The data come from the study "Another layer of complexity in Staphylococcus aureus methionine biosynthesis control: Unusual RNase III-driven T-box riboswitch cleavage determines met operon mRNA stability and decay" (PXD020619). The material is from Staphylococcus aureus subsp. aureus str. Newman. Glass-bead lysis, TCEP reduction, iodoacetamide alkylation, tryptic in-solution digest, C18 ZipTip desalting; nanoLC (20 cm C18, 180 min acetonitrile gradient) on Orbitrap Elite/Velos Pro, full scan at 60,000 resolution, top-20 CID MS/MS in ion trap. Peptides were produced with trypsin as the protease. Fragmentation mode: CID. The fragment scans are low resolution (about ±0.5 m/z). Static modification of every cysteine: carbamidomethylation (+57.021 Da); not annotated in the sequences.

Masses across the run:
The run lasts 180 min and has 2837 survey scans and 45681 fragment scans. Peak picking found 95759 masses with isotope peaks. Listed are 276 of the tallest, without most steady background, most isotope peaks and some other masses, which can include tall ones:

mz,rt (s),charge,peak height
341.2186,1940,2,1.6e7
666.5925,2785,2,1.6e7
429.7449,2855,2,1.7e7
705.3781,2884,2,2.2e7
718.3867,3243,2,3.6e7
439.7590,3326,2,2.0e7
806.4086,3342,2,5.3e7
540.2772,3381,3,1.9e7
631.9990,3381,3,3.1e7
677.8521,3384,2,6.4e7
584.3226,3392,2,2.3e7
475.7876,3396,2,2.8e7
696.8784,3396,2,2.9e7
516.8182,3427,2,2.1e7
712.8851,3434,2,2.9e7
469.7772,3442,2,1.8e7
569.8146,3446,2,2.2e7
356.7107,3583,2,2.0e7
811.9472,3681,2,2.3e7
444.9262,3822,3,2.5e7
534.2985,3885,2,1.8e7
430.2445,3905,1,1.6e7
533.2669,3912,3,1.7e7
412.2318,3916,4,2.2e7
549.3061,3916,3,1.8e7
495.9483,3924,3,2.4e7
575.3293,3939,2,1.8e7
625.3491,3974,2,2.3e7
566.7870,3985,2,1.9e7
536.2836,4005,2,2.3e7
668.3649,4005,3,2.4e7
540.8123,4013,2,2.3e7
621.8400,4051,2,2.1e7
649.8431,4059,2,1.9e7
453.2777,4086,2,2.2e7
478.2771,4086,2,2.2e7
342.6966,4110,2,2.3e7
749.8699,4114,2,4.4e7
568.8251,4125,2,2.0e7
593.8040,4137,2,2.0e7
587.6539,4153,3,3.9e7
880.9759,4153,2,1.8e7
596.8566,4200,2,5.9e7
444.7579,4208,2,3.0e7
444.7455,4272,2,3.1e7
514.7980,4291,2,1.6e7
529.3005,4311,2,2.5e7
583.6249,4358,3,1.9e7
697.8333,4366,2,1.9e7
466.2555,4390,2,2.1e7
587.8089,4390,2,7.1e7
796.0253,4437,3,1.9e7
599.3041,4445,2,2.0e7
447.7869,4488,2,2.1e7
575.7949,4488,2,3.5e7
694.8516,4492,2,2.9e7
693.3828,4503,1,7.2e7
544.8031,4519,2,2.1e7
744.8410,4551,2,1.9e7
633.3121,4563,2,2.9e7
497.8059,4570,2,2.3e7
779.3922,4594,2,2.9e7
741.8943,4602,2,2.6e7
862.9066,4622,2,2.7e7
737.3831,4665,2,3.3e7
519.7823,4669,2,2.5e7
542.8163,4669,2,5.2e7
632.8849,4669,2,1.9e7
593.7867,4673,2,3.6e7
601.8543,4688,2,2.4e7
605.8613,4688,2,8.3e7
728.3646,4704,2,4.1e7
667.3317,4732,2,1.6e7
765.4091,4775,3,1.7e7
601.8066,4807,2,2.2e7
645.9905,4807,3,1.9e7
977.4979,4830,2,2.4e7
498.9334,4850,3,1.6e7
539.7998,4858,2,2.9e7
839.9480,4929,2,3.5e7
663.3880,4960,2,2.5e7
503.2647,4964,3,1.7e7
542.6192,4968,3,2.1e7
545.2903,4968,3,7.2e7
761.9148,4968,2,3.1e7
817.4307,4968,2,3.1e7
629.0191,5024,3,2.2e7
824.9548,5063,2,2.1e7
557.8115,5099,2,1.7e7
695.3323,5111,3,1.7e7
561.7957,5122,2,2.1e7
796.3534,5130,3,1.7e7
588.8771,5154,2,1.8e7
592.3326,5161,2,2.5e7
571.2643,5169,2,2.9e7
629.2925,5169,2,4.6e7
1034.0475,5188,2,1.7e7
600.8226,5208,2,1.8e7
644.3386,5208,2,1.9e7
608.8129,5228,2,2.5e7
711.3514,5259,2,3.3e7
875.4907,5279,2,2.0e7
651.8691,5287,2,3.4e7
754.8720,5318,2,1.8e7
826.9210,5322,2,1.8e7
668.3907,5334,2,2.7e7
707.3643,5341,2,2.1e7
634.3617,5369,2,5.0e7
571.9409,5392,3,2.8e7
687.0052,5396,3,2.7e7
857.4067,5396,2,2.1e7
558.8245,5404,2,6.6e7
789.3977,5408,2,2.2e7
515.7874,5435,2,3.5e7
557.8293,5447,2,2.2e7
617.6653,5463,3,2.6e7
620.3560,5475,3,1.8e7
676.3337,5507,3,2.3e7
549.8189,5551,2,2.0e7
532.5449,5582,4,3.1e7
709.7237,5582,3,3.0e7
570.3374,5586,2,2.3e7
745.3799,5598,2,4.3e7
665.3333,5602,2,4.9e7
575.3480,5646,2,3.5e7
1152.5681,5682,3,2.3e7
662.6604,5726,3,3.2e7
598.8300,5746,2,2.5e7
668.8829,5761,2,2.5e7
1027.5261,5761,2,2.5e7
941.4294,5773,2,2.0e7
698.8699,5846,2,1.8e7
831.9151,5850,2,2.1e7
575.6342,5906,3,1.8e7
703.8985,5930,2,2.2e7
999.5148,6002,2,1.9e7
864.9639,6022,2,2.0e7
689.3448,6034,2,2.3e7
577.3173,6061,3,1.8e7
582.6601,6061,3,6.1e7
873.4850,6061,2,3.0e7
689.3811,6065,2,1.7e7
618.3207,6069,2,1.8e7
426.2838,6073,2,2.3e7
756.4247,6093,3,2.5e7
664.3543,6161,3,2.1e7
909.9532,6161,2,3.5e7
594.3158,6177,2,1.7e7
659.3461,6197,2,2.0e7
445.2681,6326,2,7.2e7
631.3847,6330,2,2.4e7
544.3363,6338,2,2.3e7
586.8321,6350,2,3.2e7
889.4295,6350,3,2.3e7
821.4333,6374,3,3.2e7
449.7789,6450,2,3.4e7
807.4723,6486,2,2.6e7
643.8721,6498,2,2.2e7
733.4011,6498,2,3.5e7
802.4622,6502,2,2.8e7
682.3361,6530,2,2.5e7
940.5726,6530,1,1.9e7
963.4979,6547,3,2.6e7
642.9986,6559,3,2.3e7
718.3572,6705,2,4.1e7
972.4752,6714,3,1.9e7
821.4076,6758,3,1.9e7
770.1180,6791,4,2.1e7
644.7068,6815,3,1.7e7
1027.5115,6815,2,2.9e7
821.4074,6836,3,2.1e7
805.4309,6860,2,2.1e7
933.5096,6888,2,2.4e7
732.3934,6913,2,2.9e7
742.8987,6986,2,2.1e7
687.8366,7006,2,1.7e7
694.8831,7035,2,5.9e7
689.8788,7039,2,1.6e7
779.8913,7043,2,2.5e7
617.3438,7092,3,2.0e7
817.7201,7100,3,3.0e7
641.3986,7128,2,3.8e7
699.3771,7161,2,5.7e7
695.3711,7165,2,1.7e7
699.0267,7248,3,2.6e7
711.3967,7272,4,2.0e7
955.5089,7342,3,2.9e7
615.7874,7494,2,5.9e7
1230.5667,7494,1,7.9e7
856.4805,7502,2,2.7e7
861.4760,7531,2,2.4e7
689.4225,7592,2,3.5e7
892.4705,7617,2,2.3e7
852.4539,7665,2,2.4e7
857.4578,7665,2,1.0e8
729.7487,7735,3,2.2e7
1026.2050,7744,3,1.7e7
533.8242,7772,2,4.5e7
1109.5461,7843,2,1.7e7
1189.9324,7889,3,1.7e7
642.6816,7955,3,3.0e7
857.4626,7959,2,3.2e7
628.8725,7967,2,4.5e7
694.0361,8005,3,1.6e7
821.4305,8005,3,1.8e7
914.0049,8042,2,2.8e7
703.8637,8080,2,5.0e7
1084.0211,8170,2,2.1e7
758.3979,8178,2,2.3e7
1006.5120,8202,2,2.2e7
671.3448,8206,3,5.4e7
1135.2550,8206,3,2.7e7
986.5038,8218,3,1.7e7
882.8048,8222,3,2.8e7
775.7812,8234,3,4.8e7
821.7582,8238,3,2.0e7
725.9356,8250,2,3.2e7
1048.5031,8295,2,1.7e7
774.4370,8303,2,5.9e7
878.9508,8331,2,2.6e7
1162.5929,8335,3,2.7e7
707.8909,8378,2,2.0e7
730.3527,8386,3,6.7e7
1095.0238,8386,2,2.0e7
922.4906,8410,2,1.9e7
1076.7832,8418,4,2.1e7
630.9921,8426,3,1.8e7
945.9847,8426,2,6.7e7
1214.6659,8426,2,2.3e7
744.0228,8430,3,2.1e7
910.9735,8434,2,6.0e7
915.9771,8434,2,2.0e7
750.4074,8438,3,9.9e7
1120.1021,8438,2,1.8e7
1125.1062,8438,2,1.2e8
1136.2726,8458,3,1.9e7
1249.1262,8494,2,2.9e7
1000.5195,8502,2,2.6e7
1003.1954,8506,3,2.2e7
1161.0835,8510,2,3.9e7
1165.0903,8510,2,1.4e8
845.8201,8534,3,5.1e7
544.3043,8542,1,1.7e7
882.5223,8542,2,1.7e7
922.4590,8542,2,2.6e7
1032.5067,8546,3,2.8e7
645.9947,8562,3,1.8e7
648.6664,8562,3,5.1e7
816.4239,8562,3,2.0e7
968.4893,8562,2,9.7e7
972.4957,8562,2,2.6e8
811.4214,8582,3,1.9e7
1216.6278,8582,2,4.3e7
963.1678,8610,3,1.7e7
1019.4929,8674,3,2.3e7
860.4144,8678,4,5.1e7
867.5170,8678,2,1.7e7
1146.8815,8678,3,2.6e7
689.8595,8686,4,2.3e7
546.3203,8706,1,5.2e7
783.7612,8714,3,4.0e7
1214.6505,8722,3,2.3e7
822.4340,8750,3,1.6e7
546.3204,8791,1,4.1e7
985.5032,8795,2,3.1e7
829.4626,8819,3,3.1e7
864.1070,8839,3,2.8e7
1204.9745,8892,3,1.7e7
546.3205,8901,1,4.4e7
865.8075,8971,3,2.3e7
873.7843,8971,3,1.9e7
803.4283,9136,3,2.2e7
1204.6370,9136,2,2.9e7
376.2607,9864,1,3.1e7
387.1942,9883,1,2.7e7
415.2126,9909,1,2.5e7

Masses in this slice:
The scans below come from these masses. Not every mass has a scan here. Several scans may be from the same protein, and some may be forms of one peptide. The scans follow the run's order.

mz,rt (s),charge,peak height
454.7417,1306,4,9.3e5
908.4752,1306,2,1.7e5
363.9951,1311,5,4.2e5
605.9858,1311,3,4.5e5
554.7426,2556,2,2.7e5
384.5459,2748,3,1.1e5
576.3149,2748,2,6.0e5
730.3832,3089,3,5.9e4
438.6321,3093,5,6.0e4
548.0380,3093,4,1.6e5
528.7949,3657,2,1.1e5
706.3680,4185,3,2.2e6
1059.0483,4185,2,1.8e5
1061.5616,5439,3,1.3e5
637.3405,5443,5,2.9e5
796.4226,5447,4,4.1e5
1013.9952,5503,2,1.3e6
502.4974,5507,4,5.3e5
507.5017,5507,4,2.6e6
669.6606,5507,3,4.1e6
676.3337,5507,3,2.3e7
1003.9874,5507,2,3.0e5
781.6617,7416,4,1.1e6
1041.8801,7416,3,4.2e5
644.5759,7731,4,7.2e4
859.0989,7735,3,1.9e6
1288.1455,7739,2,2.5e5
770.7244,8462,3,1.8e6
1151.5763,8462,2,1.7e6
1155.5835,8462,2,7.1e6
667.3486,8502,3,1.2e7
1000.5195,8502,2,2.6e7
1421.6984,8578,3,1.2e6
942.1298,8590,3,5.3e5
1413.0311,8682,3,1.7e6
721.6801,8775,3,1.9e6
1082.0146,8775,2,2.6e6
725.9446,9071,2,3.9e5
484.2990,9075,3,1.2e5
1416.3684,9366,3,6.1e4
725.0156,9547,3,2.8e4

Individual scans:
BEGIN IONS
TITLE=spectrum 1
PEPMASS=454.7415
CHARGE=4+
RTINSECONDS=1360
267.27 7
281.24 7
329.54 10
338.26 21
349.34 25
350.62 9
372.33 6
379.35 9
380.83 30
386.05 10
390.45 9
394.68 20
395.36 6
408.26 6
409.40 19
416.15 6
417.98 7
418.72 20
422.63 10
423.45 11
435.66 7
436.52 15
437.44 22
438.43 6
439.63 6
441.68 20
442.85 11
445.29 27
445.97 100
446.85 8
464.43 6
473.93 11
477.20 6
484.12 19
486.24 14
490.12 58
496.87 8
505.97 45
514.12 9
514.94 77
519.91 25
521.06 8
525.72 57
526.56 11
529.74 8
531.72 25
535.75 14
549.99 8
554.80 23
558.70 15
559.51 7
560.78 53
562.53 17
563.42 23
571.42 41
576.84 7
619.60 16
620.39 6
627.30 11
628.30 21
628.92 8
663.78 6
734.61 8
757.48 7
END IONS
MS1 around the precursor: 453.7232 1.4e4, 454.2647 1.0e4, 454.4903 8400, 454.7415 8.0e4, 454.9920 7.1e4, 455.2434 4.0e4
Annotation: b5++ 281.24, y3 349.34, b8++ 423.45, y4 464.43, b9++ 473.93, b14+++ or b4 490.12, y10++ 514.94, y5 563.42, y11++ 571.42, b14++ 734.61, y7 757.48
Sequence: SK(+8)EHANIGTIGHVDHGK(+8), 99%
Source protein: Elongation factor Tu (tuf, A6QEK0)

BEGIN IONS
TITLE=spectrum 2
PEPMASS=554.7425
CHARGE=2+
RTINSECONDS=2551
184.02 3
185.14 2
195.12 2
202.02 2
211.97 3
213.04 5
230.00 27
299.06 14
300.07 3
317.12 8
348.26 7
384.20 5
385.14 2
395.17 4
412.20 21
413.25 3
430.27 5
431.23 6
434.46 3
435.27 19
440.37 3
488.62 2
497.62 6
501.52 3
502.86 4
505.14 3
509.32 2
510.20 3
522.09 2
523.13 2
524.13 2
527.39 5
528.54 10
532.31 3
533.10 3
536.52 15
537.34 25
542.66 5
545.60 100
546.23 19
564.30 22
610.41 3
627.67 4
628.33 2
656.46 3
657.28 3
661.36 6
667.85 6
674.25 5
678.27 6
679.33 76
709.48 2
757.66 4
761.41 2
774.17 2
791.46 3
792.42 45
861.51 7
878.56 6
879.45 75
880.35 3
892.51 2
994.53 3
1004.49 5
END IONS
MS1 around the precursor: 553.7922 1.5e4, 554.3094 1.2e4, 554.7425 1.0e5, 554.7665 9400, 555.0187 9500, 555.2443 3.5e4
Annotation: y1 185.14, b2-NH3 213.04, b2 230.00, b3-H2O 299.06, b3 317.12, y2 348.26, b4-H2O 412.20, b4 430.27, y3 435.27, prec-H2O++ 545.60, y4 564.30, b6-NH3 657.28, y5-H2O 661.36, b6 674.25, y5 679.33, b7 761.41, y6 792.42, y7-H2O 861.51, y7 879.45, y7 M+1 880.35, y8 994.53
Sequence: NDSLDESYR(+10), 99%
Source protein: Bifunctional purine biosynthesis protein PurH (purH, A6QFT1)

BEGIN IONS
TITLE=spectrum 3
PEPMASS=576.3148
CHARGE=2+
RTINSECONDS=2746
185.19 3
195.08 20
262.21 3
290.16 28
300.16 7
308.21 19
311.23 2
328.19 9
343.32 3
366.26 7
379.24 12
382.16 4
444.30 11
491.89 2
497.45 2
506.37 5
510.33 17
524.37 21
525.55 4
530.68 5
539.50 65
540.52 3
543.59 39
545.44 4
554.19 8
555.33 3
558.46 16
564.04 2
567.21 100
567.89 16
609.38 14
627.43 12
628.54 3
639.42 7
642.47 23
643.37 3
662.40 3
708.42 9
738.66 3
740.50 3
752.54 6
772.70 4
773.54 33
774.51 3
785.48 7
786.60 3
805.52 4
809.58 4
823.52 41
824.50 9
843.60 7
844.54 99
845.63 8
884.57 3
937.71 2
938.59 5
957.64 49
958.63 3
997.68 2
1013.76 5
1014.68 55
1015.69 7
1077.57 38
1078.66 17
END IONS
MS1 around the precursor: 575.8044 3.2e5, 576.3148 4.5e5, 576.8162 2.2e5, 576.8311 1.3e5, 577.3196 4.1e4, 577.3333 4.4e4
Annotation: y1 185.19, b2 195.08, b3-H2O 290.16, b3 308.21, y3 343.32, b4 379.24, y4 444.30, b5 510.33, y5 543.59, prec-H2O++ 567.21, b6 609.38, y6 642.47, y6 M+1 643.37, b7 708.42, y7 773.54, y7 M+1 774.51, b8 809.58, y8 844.54, y8 M+1 845.63, y9 957.64, y9 M+1 958.63, y10-NH3 997.68, y10 1014.68, y10 M+1 1015.69
Sequence: HGIAMVVTGTR(+10), 99%
Source protein: Bifunctional purine biosynthesis protein PurH (purH, A6QFT1)

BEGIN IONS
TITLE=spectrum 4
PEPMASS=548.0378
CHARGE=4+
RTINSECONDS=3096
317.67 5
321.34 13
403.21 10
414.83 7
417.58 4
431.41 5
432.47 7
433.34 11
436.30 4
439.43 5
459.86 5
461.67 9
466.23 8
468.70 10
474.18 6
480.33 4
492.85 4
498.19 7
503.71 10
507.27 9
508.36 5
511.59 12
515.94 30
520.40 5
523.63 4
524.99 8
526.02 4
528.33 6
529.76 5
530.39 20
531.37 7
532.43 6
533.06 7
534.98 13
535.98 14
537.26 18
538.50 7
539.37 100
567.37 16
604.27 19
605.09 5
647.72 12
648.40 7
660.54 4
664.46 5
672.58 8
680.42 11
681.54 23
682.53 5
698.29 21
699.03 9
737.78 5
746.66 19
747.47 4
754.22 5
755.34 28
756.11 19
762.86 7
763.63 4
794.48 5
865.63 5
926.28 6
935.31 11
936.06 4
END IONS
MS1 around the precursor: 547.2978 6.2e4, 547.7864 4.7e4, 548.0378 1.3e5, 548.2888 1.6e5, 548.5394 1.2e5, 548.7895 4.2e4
Annotation: y2 321.34, y3 436.30, y8++ or y13-H2O+++ 535.98, y4 537.26, a5 539.37, b5 567.37, y9++ 604.27, y10++ 647.72, b12-H2O++ 672.58, b6 680.42, b12++ 681.54, y11++ 698.29, y12++ 755.34, b7 794.48, b16++ 935.31
Sequence: ER(+10)GITINTSHIEYQTDK(+8)R(+10), 99%
Source protein: Elongation factor Tu (tuf, A6QEK0)

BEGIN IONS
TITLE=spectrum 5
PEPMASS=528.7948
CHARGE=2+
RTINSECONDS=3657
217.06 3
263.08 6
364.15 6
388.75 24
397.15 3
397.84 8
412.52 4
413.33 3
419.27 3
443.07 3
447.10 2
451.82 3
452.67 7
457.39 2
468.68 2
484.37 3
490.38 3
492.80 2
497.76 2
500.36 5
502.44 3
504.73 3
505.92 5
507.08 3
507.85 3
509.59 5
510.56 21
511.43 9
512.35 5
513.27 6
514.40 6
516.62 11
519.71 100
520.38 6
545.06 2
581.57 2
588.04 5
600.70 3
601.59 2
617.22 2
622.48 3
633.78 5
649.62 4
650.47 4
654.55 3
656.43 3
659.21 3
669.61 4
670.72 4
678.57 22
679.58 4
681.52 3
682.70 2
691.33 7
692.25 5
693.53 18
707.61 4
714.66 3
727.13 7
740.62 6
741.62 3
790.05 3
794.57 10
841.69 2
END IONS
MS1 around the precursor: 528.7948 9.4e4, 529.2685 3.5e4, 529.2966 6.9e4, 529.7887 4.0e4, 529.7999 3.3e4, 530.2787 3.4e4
Annotation: -
Sequence: unknown

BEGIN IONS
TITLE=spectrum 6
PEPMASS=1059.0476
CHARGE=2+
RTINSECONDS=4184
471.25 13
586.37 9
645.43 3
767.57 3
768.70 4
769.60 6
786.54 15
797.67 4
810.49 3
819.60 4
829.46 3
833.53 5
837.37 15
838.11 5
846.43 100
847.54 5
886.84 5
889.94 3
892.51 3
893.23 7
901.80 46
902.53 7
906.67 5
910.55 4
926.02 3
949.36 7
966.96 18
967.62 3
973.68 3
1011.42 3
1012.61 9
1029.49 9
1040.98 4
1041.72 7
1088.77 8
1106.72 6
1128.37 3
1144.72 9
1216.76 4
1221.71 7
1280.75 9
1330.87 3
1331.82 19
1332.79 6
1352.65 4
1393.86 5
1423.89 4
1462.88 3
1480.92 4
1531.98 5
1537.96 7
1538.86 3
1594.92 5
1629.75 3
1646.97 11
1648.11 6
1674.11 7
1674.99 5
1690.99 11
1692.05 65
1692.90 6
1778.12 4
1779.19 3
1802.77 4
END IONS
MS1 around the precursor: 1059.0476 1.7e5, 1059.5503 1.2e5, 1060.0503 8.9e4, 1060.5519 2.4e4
Annotation: y4 471.25, y5 586.37, y7 786.54, b9-H2O 819.60, b9 837.37, y16++ 846.43, y8 or y17-H2O++ 901.80, y17++ 910.55, y18++ 966.96, b10 973.68, y9-NH3 1012.61, y9 1029.49, b11 1088.77, y10 1144.72, b12 1216.76, y11 1280.75, b13 1331.82, b13 M+1 1332.79, y12 1393.86, y13-H2O 1462.88, y13 1480.92, b15 1531.98, y14 1537.96, y14 M+1 1538.86, y15 1594.92, b16 1646.97, b16 M+1 1648.11, y16 1692.05, y16 M+1 1692.90, b17 1778.12, b17 M+1 1779.19
Sequence: AIIQPGGSIK(+8)DQDSIDMANK(+8), 99%
Source protein: Bifunctional purine biosynthesis protein PurH (purH, A6QFT1)

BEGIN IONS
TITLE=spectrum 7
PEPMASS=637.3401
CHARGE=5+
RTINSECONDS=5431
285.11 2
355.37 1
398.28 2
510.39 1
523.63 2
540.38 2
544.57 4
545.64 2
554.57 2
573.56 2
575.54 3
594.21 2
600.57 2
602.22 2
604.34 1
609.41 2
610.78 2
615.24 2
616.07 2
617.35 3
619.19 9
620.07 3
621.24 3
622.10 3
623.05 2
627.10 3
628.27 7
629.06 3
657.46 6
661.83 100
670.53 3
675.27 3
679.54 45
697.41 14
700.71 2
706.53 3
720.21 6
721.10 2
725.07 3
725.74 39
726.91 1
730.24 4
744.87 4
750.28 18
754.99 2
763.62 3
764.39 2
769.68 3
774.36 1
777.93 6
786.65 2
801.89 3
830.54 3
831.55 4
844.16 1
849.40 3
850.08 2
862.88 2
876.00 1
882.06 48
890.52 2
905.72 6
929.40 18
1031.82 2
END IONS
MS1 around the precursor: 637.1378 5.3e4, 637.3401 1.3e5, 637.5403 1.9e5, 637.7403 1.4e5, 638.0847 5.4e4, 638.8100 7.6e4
Annotation: b3 285.11, b7-H2O 619.19, b7-H2O M+1 620.07, y6 679.54, y24+++ 882.06, y26+++ 929.40
Sequence: GQVLAAPGSITPHTEFK(+8)AEVYVLSK(+8)DEGGR(+10), 80%; other, 20%
Source protein: Elongation factor Tu (tuf, A6QEK0), if the peptide is right

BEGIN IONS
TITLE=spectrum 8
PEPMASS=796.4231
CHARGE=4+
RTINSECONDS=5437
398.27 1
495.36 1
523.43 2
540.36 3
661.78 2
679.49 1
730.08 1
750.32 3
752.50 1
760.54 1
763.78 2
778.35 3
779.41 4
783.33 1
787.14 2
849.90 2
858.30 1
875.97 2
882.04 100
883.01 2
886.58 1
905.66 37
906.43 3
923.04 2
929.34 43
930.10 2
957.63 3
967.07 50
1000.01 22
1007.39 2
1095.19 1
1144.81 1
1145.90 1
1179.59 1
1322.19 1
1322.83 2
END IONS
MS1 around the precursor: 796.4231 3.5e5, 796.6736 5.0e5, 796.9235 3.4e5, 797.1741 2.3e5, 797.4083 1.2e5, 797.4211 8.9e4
Annotation: b6 540.36, y24+++ 882.04, y25+++ 905.66, y26+++ 929.34, y27+++ 967.07, y28+++ 1000.01
Sequence: GQVLAAPGSITPHTEFK(+8)AEVYVLSK(+8)DEGGR(+10), 90%
Source protein: Elongation factor Tu (tuf, A6QEK0)

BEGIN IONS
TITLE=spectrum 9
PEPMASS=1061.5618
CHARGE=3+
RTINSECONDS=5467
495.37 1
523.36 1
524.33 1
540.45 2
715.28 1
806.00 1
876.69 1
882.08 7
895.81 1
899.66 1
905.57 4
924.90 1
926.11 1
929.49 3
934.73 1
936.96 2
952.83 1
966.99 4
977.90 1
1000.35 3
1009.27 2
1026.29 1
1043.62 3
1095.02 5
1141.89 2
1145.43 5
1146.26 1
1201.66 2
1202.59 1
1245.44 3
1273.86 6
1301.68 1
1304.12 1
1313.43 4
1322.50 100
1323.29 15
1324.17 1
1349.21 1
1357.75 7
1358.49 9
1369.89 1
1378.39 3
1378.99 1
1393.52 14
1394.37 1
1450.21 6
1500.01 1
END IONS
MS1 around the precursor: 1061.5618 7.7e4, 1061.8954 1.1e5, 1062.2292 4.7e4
Same neutral mass as scan 8, at another charge and at about the same time. Recurring here: scan 8's y24+++, y25+++, y26+++ and y27+++.
Annotation: y24+++ 882.08, y25+++ 905.57, y26+++ 929.49, y27+++ 966.99, y20++ 1145.43, y22++ 1245.44, y23++ 1273.86, y24++ 1322.50, y25++ 1357.75, b26++ 1378.39, y26++ 1393.52, y27++ 1450.21
Sequence: GQVLAAPGSITPHTEFK(+8)AEVYVLSK(+8)DEGGR(+10), 90%
Source protein: Elongation factor Tu (tuf, A6QEK0)

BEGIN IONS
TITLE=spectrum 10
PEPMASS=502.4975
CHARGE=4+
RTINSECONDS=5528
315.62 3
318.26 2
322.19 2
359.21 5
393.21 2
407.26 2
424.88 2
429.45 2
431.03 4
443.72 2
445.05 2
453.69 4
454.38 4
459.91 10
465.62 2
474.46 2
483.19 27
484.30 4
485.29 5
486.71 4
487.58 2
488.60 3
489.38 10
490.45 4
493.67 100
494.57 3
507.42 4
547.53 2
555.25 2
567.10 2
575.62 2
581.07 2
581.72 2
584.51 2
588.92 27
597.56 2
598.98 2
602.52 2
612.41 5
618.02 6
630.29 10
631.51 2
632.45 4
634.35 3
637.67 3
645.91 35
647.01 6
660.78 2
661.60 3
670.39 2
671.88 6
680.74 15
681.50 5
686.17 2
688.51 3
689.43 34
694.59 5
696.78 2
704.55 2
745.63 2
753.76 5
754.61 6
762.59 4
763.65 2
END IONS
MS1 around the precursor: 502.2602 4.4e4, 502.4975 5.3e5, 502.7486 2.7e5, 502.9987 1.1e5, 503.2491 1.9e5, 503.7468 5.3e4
Annotation: b4 483.19, b4 M+1 484.30, y3 485.29, y8++ 588.92, b5 630.29, y4 632.45, y9++ 645.91, y10-H2O++ or y10-NH3++ 680.74, y10++ 689.43
Sequence: HTPFFSNYRPQFYFR, 99%
Source protein: Elongation factor Tu (tuf, A6QEK0)

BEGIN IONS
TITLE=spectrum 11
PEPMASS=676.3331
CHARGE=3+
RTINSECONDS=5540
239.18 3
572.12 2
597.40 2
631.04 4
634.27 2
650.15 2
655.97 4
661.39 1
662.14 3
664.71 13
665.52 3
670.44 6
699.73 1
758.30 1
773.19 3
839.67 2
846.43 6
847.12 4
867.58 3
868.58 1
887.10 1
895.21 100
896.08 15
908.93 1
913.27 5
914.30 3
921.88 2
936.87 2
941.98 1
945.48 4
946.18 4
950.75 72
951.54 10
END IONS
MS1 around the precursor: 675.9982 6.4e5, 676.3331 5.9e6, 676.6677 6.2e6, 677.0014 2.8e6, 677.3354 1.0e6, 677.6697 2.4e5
Annotation: b2 239.18, y9++ 655.97, prec-H2O+++ 670.44, y11++ 773.19, y12++ 846.43, y6 867.58, y6 M+1 868.58, y13++ 895.21, y14++ 945.48
Sequence: HTPFFSNYR(+10)PQFYFR(+10), 99%
Source protein: Elongation factor Tu (tuf, A6QEK0)

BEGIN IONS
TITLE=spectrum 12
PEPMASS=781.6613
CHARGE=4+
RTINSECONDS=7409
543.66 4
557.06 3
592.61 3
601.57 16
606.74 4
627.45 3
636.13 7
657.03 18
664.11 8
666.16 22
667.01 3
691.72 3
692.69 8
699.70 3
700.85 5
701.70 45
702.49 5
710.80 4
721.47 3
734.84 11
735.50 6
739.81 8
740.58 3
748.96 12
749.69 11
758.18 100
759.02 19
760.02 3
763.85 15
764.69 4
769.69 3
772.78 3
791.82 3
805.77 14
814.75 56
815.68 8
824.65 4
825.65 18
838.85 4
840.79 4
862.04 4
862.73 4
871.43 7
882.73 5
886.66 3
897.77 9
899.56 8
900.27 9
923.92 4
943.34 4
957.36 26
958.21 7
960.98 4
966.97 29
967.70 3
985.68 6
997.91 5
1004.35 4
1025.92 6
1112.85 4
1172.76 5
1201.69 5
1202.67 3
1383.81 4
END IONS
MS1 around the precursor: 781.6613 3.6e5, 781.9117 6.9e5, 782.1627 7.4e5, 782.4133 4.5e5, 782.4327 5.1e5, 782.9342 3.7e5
Annotation: y11++ 601.57, b12++ 664.11, y12++ 666.16, y13++ 701.70, b14-H2O++ 739.81, b14++ or y14-H2O++ 748.96, y14++ 758.18, b15++ or y15-H2O++ 805.77, y15++ 814.75, b17++ 897.77, y17++ 899.56, y18++ 957.36, y11 1201.69, y11 M+1 1202.67
Sequence: LLADK(+8)GYLDDVDGLIIAEPTGSGIYYAHK(+8), 99%
Source protein: Probable succinyl-diaminopimelate desuccinylase (NWMN_1929, A0A0H3K9H0)

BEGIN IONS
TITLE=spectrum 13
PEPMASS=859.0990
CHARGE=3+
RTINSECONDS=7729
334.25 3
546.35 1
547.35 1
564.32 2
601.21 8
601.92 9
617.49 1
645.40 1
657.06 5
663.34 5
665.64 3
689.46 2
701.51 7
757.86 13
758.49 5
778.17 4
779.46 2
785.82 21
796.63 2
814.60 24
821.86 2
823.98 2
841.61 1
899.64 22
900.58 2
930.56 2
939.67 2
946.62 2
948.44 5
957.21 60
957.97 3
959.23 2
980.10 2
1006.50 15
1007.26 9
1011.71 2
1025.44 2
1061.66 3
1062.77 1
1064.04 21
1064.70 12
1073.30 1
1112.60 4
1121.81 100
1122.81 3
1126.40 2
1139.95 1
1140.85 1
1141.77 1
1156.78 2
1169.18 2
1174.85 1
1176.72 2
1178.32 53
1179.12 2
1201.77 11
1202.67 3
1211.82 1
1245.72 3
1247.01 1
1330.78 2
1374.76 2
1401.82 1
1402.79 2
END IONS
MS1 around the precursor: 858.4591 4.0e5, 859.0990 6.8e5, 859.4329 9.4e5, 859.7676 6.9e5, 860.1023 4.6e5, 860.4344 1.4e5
Against scan 12, this peptide measures about 548.34 Da lighter. Shared peaks include scan 12's y11, y13++, y14++, y15++, y17++ and y18++.
Annotation: b3 334.25, y12-H2O++ 657.06, b6 663.34, y5 689.46, y13++ 701.51, y14++ 757.86, y22+++ 785.82, y15++ 814.60, y17++ 899.64, b9 948.44, y18++ 957.21, y19++ 1006.50, b20++ 1025.44, b10 1061.66, b10 M+1 1062.77, y20++ 1064.04, y21-H2O++ 1112.60, y21++ 1121.81, y22++ 1178.32, y11 1201.77, y11 M+1 1202.67, b12 1245.72, y12 1330.78, b13 1374.76
Sequence: GYLDDVDGLIIAEPTGSGIYYAHK(+8), 99%
Source protein: Probable succinyl-diaminopimelate desuccinylase (NWMN_1929, A0A0H3K9H0)

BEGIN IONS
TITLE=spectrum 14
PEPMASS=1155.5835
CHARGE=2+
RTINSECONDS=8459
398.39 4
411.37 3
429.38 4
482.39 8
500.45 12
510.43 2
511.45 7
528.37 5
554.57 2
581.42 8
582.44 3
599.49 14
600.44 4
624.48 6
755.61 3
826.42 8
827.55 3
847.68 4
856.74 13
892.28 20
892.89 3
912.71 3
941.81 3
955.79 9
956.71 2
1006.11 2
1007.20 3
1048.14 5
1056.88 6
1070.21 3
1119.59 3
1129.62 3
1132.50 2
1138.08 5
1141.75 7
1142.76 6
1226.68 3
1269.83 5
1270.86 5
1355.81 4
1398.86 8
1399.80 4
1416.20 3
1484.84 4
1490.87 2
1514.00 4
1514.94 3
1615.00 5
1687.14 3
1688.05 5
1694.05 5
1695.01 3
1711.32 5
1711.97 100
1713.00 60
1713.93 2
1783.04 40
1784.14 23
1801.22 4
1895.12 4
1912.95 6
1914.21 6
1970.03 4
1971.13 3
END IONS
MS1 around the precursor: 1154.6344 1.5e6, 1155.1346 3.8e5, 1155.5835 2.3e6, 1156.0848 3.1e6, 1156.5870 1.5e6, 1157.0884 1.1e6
Annotation: y3 398.39, b4-H2O 411.37, b4 429.38, a5 500.45, b5-H2O 510.43, y4 511.45, b5 528.37, b6-H2O 581.42, b6 599.49, b6 M+1 600.44, y5 624.48, y6 755.61, y14++ 856.74, y15++ 892.28, b9 912.71, y16++ 941.81, y8 955.79, y8 M+1 956.71, y17++ 1006.11, y18++ 1056.88, y9 1141.75, y9 M+1 1142.76, y10 1269.83, y10 M+1 1270.86, b12 1355.81, y11 1398.86, y11 M+1 1399.80, b13 1484.84, y12 1514.00, y12 M+1 1514.94, y13 1615.00, y14-H2O 1694.05, y14 1711.97, y14 M+1 1713.00, y15 1783.04, y15 M+1 1784.14, b17-H2O 1895.12, b17 1912.95, b18 1970.03, b18 M+1 1971.13
Sequence: VVTEVAPTDEQWEAMLLGWK(+8), 99%
Source protein: Bifunctional purine biosynthesis protein PurH (purH, A6QFT1)

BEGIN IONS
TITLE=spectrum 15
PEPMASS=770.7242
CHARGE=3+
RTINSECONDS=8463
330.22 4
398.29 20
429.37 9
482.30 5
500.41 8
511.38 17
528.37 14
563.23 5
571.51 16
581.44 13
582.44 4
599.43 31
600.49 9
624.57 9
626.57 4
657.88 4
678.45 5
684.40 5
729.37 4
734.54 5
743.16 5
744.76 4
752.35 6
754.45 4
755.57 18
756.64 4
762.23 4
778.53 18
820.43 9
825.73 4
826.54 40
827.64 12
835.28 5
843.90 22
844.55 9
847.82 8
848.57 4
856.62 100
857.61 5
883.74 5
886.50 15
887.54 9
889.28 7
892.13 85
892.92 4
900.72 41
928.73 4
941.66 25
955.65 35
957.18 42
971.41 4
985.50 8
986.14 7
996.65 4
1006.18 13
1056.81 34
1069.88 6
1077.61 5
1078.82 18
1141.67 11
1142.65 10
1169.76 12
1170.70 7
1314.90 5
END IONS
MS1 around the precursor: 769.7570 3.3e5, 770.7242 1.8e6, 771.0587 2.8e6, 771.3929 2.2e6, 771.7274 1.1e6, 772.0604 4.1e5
Same neutral mass as scan 14, in a different charge state and at about the same time. Shared peaks include scan 14's y6, y8, y9, y14++, y15++, y16++, y17++ and y18++.
Annotation: y3 398.29, b4 429.37, a5 500.41, y4 511.38, b5 528.37, y9++ or a6 571.51, b6-H2O 581.44, b6-H2O M+1 582.44, b6 599.43, b6 M+1 600.49, y5 624.57, b13++ 743.16, y6 755.57, y6 M+1 756.64, b14++ 778.53, y7 826.54, y7 M+1 827.64, b15++ 843.90, y14++ 856.62, y15++ 892.13, b16++ 900.72, y16++ 941.66, y8 955.65, b17++ 957.18, b18++ 985.50, y17++ 1006.18, y18++ 1056.81, b19++ 1078.82, y9 1141.67, b11 1169.76, b11 M+1 1170.70
Sequence: VVTEVAPTDEQWEAMLLGWK(+8), 99%
Source protein: Bifunctional purine biosynthesis protein PurH (purH, A6QFT1)

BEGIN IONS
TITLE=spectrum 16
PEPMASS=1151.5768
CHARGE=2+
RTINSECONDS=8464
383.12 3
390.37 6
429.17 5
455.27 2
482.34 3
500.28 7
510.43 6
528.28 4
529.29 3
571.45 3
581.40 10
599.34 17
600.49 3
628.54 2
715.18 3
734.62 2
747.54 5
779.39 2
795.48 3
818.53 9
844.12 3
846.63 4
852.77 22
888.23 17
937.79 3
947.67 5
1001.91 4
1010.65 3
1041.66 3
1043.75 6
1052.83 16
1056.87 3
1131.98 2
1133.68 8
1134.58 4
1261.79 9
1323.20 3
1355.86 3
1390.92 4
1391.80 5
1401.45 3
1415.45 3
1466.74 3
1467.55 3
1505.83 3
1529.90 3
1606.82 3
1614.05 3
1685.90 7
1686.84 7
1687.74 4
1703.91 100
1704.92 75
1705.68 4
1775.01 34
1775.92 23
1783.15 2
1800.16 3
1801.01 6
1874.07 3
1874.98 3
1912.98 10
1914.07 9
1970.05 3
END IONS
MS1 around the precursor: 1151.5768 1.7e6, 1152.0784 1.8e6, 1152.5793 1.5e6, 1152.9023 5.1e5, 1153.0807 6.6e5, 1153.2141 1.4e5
Compared with scan 15, the neutral mass is about 8.01 Da lighter. Recurring here: scan 15's b4, b5 and b6. Shifted by that mass: scan 15's y3 to 390.37, y6 to 747.54, y7 to 818.53, y8 to 947.67, y9 to 1133.68.
Annotation: y3 390.37, b4 429.17, a5 500.28, b5-H2O 510.43, b5 528.28, a6 571.45, b6-H2O 581.40, b6 599.34, b6 M+1 600.49, y6 747.54, b8-H2O 779.39, y7 818.53, y14++ 852.77, y15++ 888.23, y16++ 937.79, y8 947.67, b10 1041.66, y18++ 1052.83, y9 1133.68, y9 M+1 1134.58, y10 1261.79, b12 1355.86, y11 1390.92, y11 M+1 1391.80, b13-H2O 1466.74, y12 1505.83, y13 1606.82, y14-H2O 1685.90, y14 1703.91, y14 M+1 1704.92, y15 1775.01, y15 M+1 1775.92, y16 1874.07, y16 M+1 1874.98, b17 1912.98, b17 M+1 1914.07, b18 1970.05
Sequence: VVTEVAPTDEQWEAMLLGWK, 99%
Source protein: Bifunctional purine biosynthesis protein PurH (purH, A6QFT1)

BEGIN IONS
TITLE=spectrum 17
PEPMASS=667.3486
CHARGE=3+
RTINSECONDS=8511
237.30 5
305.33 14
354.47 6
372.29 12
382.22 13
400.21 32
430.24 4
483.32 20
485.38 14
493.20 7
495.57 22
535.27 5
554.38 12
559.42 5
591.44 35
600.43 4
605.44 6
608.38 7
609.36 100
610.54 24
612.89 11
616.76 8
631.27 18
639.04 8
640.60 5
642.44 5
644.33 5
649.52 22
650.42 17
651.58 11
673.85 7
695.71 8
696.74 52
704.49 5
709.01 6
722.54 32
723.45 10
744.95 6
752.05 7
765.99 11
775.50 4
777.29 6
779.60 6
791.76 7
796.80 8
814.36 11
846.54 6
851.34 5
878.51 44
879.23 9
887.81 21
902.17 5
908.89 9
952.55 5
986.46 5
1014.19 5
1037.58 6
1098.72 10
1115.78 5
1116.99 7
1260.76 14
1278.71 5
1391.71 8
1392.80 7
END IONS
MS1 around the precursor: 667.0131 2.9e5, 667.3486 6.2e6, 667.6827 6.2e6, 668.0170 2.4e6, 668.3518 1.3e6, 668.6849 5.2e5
Annotation: y5++ 305.33, b5 600.43, y5 609.36, y5 M+1 610.54, b11-H2O++ or b11-NH3++ 631.27, b12++ 696.74, y6-H2O 704.49, y6 722.54, y6 M+1 723.45, b13++ 744.95, y14-NH3++ or y14-H2O++ 814.36, y15-H2O++ 878.51, y15++ 887.81, b16++ 908.89, y8 986.46, b11-H2O 1260.76, b11 1278.71, b12 1391.71, b12 M+1 1392.80
Sequence: ILELMEAVDTYIPTPER(+10), 85%; other, 15%
Source protein: Elongation factor Tu (tuf, A6QEK0)

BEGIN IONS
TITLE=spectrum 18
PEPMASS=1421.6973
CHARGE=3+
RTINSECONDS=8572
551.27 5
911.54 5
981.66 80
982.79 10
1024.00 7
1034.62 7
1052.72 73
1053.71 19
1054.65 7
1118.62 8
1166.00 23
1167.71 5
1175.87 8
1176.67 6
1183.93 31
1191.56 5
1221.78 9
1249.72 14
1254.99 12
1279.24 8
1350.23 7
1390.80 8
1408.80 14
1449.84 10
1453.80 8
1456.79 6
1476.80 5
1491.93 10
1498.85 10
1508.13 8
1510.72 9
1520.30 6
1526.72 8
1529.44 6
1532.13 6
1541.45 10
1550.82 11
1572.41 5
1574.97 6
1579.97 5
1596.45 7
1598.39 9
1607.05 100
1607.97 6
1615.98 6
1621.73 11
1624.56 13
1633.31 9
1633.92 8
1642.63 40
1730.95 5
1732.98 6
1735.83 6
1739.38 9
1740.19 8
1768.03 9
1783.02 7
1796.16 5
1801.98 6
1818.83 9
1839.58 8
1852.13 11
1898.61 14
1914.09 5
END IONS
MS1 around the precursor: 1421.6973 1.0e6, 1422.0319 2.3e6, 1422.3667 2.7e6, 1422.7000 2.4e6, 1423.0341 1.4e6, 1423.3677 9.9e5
Annotation: y9 981.66, y9 M+1 982.79, y10-H2O 1034.62, y10 1052.72, y10 M+1 1053.71, y11 1166.00, y22++ 1183.93, a12 1221.78, b24++ 1254.99, y13-NH3 or b14-NH3 1390.80, y28-H2O++ 1498.85, y28++ 1508.13, y29++ 1572.41
Sequence: TTDVTGVVHLPEGTEMVMPGDNVEM(ox)TVELIAPIAIEDGTR(+10), 35%; TTDVTGVVHLPEGTEM(ox)VMPGDNVEMTVELIAPIAIEDGTR(+10), 15%; TTDVTGVVHLPEGTEMVM(ox)PGDNVEMTVELIAPIAIEDGTR(+10), 5%; other, 45%
The site of the modification is ambiguous.
Source protein: Elongation factor Tu (tuf, A6QEK0), if the peptide is right

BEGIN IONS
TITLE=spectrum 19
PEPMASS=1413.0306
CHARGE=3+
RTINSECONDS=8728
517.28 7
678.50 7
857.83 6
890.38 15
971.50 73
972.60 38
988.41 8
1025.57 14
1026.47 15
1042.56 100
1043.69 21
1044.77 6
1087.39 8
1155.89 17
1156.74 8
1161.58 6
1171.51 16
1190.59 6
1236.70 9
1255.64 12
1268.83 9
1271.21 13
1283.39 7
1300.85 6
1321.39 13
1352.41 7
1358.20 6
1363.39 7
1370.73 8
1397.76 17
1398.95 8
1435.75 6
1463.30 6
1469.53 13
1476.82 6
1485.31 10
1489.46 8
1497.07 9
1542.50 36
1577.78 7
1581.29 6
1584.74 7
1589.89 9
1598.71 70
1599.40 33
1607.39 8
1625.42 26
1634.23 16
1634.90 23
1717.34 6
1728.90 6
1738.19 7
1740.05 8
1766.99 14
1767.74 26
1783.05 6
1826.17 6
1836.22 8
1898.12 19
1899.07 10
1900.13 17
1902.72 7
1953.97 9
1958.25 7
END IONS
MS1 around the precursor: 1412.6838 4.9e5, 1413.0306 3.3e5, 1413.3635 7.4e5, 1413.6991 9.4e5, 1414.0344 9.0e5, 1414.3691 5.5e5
Annotation: y9 971.50, y9 M+1 972.60, y10-NH3 1025.57, b20++ 1026.47, y10 1042.56, y10 M+1 1043.69, y11 or y32+++ 1155.89, y22-H2O++ 1161.58, b23++ 1190.59, y12 1268.83, y13 1397.76, y13 M+1 1398.95, b28++ 1485.31, y14 1497.07, b30++ 1598.71, b31++ 1634.23, y16 1728.90, b17 1766.99, b18 1898.12, b18 M+1 1899.07
Sequence: TTDVTGVVHLPEGTEMVMPGDNVEMTVELIAPIAIEDGTR, 90%
Source protein: Elongation factor Tu (tuf, A6QEK0)

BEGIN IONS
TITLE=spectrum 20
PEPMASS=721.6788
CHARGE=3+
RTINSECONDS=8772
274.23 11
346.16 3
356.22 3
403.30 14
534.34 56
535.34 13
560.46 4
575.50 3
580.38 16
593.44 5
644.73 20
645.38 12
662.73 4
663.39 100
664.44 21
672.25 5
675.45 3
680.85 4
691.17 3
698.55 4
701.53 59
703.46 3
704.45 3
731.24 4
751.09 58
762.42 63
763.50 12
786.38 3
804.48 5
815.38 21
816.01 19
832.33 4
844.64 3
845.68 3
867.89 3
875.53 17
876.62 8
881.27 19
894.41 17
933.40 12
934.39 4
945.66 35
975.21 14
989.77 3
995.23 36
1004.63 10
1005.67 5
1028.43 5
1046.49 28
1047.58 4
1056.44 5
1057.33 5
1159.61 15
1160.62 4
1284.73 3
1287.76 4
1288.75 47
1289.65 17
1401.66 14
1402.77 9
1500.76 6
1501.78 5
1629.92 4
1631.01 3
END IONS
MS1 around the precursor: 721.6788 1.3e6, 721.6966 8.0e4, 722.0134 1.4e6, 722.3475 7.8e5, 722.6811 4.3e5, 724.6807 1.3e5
Annotation: y2 274.23, b3 346.16, y3 403.30, y4 534.34, y4 M+1 535.34, b10++ 580.38, b11++ 644.73, y5 663.39, y5 M+1 664.44, b6 675.45, b12++ 701.53, b13++ 751.09, y6 762.42, y6 M+1 763.50, b7-H2O 786.38, b7 804.48, b14++ 815.38, y7 875.53, y7 M+1 876.62, b15++ 881.27, b8 933.40, b8 M+1 934.39, b16++ 945.66, y16++ 975.21, b17++ 995.23, y8 1004.63, y8 M+1 1005.67, b9-H2O 1028.43, b9 1046.49, b9 M+1 1047.58, b10 1159.61, b10 M+1 1160.62, b11 1288.75, b11 M+1 1289.65, b12 1401.66, b12 M+1 1402.77, b13 1500.76, b13 M+1 1501.78, b14 1629.92, b14 M+1 1631.01
Sequence: VDMVDDEELLELVEMEVR, 99%
Source protein: Elongation factor Tu (tuf, A6QEK0)

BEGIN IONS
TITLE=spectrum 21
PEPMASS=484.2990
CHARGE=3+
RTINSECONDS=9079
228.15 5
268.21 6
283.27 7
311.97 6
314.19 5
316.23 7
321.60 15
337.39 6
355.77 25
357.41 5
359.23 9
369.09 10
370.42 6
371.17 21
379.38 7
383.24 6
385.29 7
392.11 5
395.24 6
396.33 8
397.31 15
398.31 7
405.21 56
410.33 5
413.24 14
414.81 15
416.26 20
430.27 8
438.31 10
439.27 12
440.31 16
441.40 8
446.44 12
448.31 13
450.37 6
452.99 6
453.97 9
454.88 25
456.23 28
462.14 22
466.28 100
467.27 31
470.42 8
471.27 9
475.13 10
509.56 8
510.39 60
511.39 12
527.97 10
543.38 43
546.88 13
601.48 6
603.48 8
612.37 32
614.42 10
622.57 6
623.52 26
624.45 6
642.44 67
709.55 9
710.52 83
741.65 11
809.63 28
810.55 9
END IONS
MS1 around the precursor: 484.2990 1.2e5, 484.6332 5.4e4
Annotation: b3 228.15, y2 268.21, y6++ 355.77, b4 359.23, y3-H2O 379.38, y3 397.31, y7++ 405.21, b9++ 414.81, b5 430.27, y8++ 454.88, b10++ 471.27, y4 510.39, b11++ 527.97, b6 543.38, y10++ 546.88, y11++ 612.37, y5 623.52, b7 642.44, y6 710.52, b8 741.65, y7 809.63
Sequence: GGLMALVVSLIELK(+8), 99%
Source protein: Probable succinyl-diaminopimelate desuccinylase (NWMN_1929, A0A0H3K9H0)

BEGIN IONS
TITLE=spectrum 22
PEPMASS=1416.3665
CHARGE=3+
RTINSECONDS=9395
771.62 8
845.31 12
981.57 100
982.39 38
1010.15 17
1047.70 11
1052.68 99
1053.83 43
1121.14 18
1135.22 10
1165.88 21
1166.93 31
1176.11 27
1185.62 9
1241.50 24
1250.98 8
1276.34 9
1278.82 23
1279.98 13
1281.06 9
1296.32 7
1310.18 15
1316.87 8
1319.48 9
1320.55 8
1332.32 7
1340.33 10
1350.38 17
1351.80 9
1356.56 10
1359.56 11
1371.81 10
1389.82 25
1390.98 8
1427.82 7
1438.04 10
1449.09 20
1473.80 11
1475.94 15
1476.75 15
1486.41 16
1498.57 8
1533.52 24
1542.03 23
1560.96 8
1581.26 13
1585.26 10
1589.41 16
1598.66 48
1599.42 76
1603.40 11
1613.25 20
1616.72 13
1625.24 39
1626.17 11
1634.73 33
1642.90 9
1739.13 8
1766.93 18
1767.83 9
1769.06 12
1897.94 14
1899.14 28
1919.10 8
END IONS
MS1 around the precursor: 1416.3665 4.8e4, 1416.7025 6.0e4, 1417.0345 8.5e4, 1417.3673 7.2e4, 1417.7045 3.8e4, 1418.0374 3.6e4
Compared with scan 19, the neutral mass is about 10.01 Da heavier. Recurring here: scan 19's b17, b18 and b30++. Shifted by that mass: scan 19's y9 to 981.57, y10 to 1052.68, y12 to 1278.82.
Annotation: y7 771.62, y9 981.57, y9 M+1 982.39, y10 1052.68, y10 M+1 1053.83, y23++ 1241.50, y12 1278.82, y12 M+1 1279.98, y25++ 1356.56, y13-H2O or b14-H2O 1389.82, b29++ 1542.03, b30-H2O++ 1589.41, b30++ 1598.66, y30++ 1613.25, b33++ or y16 1739.13, b17 1766.93, b17 M+1 1767.83, b18 1897.94
Sequence: TTDVTGVVHLPEGTEMVMPGDNVEMTVELIAPIAIEDGTR(+10), 90%
Source protein: Elongation factor Tu (tuf, A6QEK0)

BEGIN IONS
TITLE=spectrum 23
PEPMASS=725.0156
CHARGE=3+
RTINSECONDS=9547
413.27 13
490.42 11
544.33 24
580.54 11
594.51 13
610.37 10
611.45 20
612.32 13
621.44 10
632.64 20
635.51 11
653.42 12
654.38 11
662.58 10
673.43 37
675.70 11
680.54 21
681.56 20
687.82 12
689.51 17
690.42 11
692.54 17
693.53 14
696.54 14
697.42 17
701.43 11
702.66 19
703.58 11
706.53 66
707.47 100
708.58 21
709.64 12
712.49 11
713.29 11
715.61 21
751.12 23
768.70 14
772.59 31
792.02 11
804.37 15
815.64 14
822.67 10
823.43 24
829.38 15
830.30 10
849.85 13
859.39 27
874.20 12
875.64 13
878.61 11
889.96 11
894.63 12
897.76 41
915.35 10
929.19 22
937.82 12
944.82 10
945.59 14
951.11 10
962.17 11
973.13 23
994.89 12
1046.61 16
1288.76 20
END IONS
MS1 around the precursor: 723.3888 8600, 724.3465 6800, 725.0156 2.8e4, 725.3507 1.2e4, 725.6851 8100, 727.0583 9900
Compared with scan 20, this peptide measures about 10.01 Da heavier. The peaks in common include that scan's b7, b9, b10++, b11, b12++, b13++, b14++ and b16++. Shifted by that mass: that scan's y3 to 413.27, y4 to 544.33, y5 to 673.43, y6 to 772.59.
Annotation: y3 413.27, y4 544.33, b10++ 580.54, y5 673.43, b12++ 701.43, b13++ 751.12, y6 772.59, b7 804.37, b14++ 815.64, b16++ 945.59, b9 1046.61, b11 1288.76
Sequence: VDMVDDEELLELVEMEVR(+10), 90%
Source protein: Elongation factor Tu (tuf, A6QEK0)

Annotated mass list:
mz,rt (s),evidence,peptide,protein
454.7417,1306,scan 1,SK(+8)EHANIGTIGHVDHGK(+8),tuf
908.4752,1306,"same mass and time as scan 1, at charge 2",SK(+8)EHANIGTIGHVDHGK(+8),tuf
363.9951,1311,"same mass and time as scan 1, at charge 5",SK(+8)EHANIGTIGHVDHGK(+8),tuf
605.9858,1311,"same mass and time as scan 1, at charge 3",SK(+8)EHANIGTIGHVDHGK(+8),tuf
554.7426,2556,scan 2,NDSLDESYR(+10),purH
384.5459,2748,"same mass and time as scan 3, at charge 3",HGIAMVVTGTR(+10),purH
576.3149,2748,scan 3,HGIAMVVTGTR(+10),purH
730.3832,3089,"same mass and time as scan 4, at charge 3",ER(+10)GITINTSHIEYQTDK(+8)R(+10),tuf
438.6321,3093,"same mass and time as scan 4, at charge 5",ER(+10)GITINTSHIEYQTDK(+8)R(+10),tuf
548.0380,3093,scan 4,ER(+10)GITINTSHIEYQTDK(+8)R(+10),tuf
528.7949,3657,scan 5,no label,-
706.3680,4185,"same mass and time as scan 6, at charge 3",AIIQPGGSIK(+8)DQDSIDMANK(+8),purH
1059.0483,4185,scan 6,AIIQPGGSIK(+8)DQDSIDMANK(+8),purH
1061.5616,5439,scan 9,GQVLAAPGSITPHTEFK(+8)AEVYVLSK(+8)DEGGR(+10),tuf
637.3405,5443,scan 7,GQVLAAPGSITPHTEFK(+8)AEVYVLSK(+8)DEGGR(+10) (uncertain),"tuf, if the peptide is right"
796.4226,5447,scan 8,GQVLAAPGSITPHTEFK(+8)AEVYVLSK(+8)DEGGR(+10),tuf
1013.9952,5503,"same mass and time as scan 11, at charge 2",HTPFFSNYR(+10)PQFYFR(+10),tuf
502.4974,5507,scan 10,HTPFFSNYRPQFYFR,tuf
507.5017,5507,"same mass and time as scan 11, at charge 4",HTPFFSNYR(+10)PQFYFR(+10),tuf
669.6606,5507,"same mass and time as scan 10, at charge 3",HTPFFSNYRPQFYFR,tuf
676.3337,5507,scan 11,HTPFFSNYR(+10)PQFYFR(+10),tuf
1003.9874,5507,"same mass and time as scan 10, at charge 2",HTPFFSNYRPQFYFR,tuf
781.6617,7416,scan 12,LLADK(+8)GYLDDVDGLIIAEPTGSGIYYAHK(+8),Probable succinyl-diaminopimelate desuccinylase (A0A0H3K9H0)
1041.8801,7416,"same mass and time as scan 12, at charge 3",LLADK(+8)GYLDDVDGLIIAEPTGSGIYYAHK(+8),Probable succinyl-diaminopimelate desuccinylase (A0A0H3K9H0)
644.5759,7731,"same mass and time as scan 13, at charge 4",GYLDDVDGLIIAEPTGSGIYYAHK(+8),Probable succinyl-diaminopimelate desuccinylase (A0A0H3K9H0)
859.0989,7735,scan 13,GYLDDVDGLIIAEPTGSGIYYAHK(+8),Probable succinyl-diaminopimelate desuccinylase (A0A0H3K9H0)
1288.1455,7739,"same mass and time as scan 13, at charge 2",GYLDDVDGLIIAEPTGSGIYYAHK(+8),Probable succinyl-diaminopimelate desuccinylase (A0A0H3K9H0)
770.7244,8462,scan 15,VVTEVAPTDEQWEAMLLGWK(+8),purH
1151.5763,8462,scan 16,VVTEVAPTDEQWEAMLLGWK,purH
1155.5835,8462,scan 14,VVTEVAPTDEQWEAMLLGWK(+8),purH
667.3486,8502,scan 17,ILELMEAVDTYIPTPER(+10),tuf
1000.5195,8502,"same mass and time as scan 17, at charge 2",ILELMEAVDTYIPTPER(+10),tuf
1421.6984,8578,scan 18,TTDVTGVVHLPEGTEMVMPGDNVEM(ox)TVELIAPIAIEDGTR(+10) (only a guess),"tuf, if the peptide is right"
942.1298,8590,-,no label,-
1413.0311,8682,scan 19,TTDVTGVVHLPEGTEMVMPGDNVEMTVELIAPIAIEDGTR,tuf
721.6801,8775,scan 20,VDMVDDEELLELVEMEVR,tuf
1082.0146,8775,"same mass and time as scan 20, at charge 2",VDMVDDEELLELVEMEVR,tuf
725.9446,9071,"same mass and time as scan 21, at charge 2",GGLMALVVSLIELK(+8),Probable succinyl-diaminopimelate desuccinylase (A0A0H3K9H0)
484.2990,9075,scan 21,GGLMALVVSLIELK(+8),Probable succinyl-diaminopimelate desuccinylase (A0A0H3K9H0)
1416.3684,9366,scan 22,TTDVTGVVHLPEGTEMVMPGDNVEMTVELIAPIAIEDGTR(+10),tuf
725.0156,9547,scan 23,VDMVDDEELLELVEMEVR(+10),tuf

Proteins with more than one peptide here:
- Scans 1, 4, 8, 9, 10, 11, 17, 19, 20, 22 and 23: 7 peptides of Elongation factor Tu (tuf, A6QEK0). These scans cover residues 9-25, 58-75, 138-155, 189-205 and 290-374 of its 394 residues. Scans 7 and 18 may belong here too.
- Scans 2, 3, 6, 14, 15 and 16: 4 peptides of Bifunctional purine biosynthesis protein PurH (purH, A6QFT1). These scans cover residues 158-166, 369-388 and 458-488 of its 492 residues.
- Scans 12, 13 and 21: 3 peptides of Probable succinyl-diaminopimelate desuccinylase (NWMN_1929, A0A0H3K9H0). These scans cover residues 129-142 and 169-197 of its 428 residues.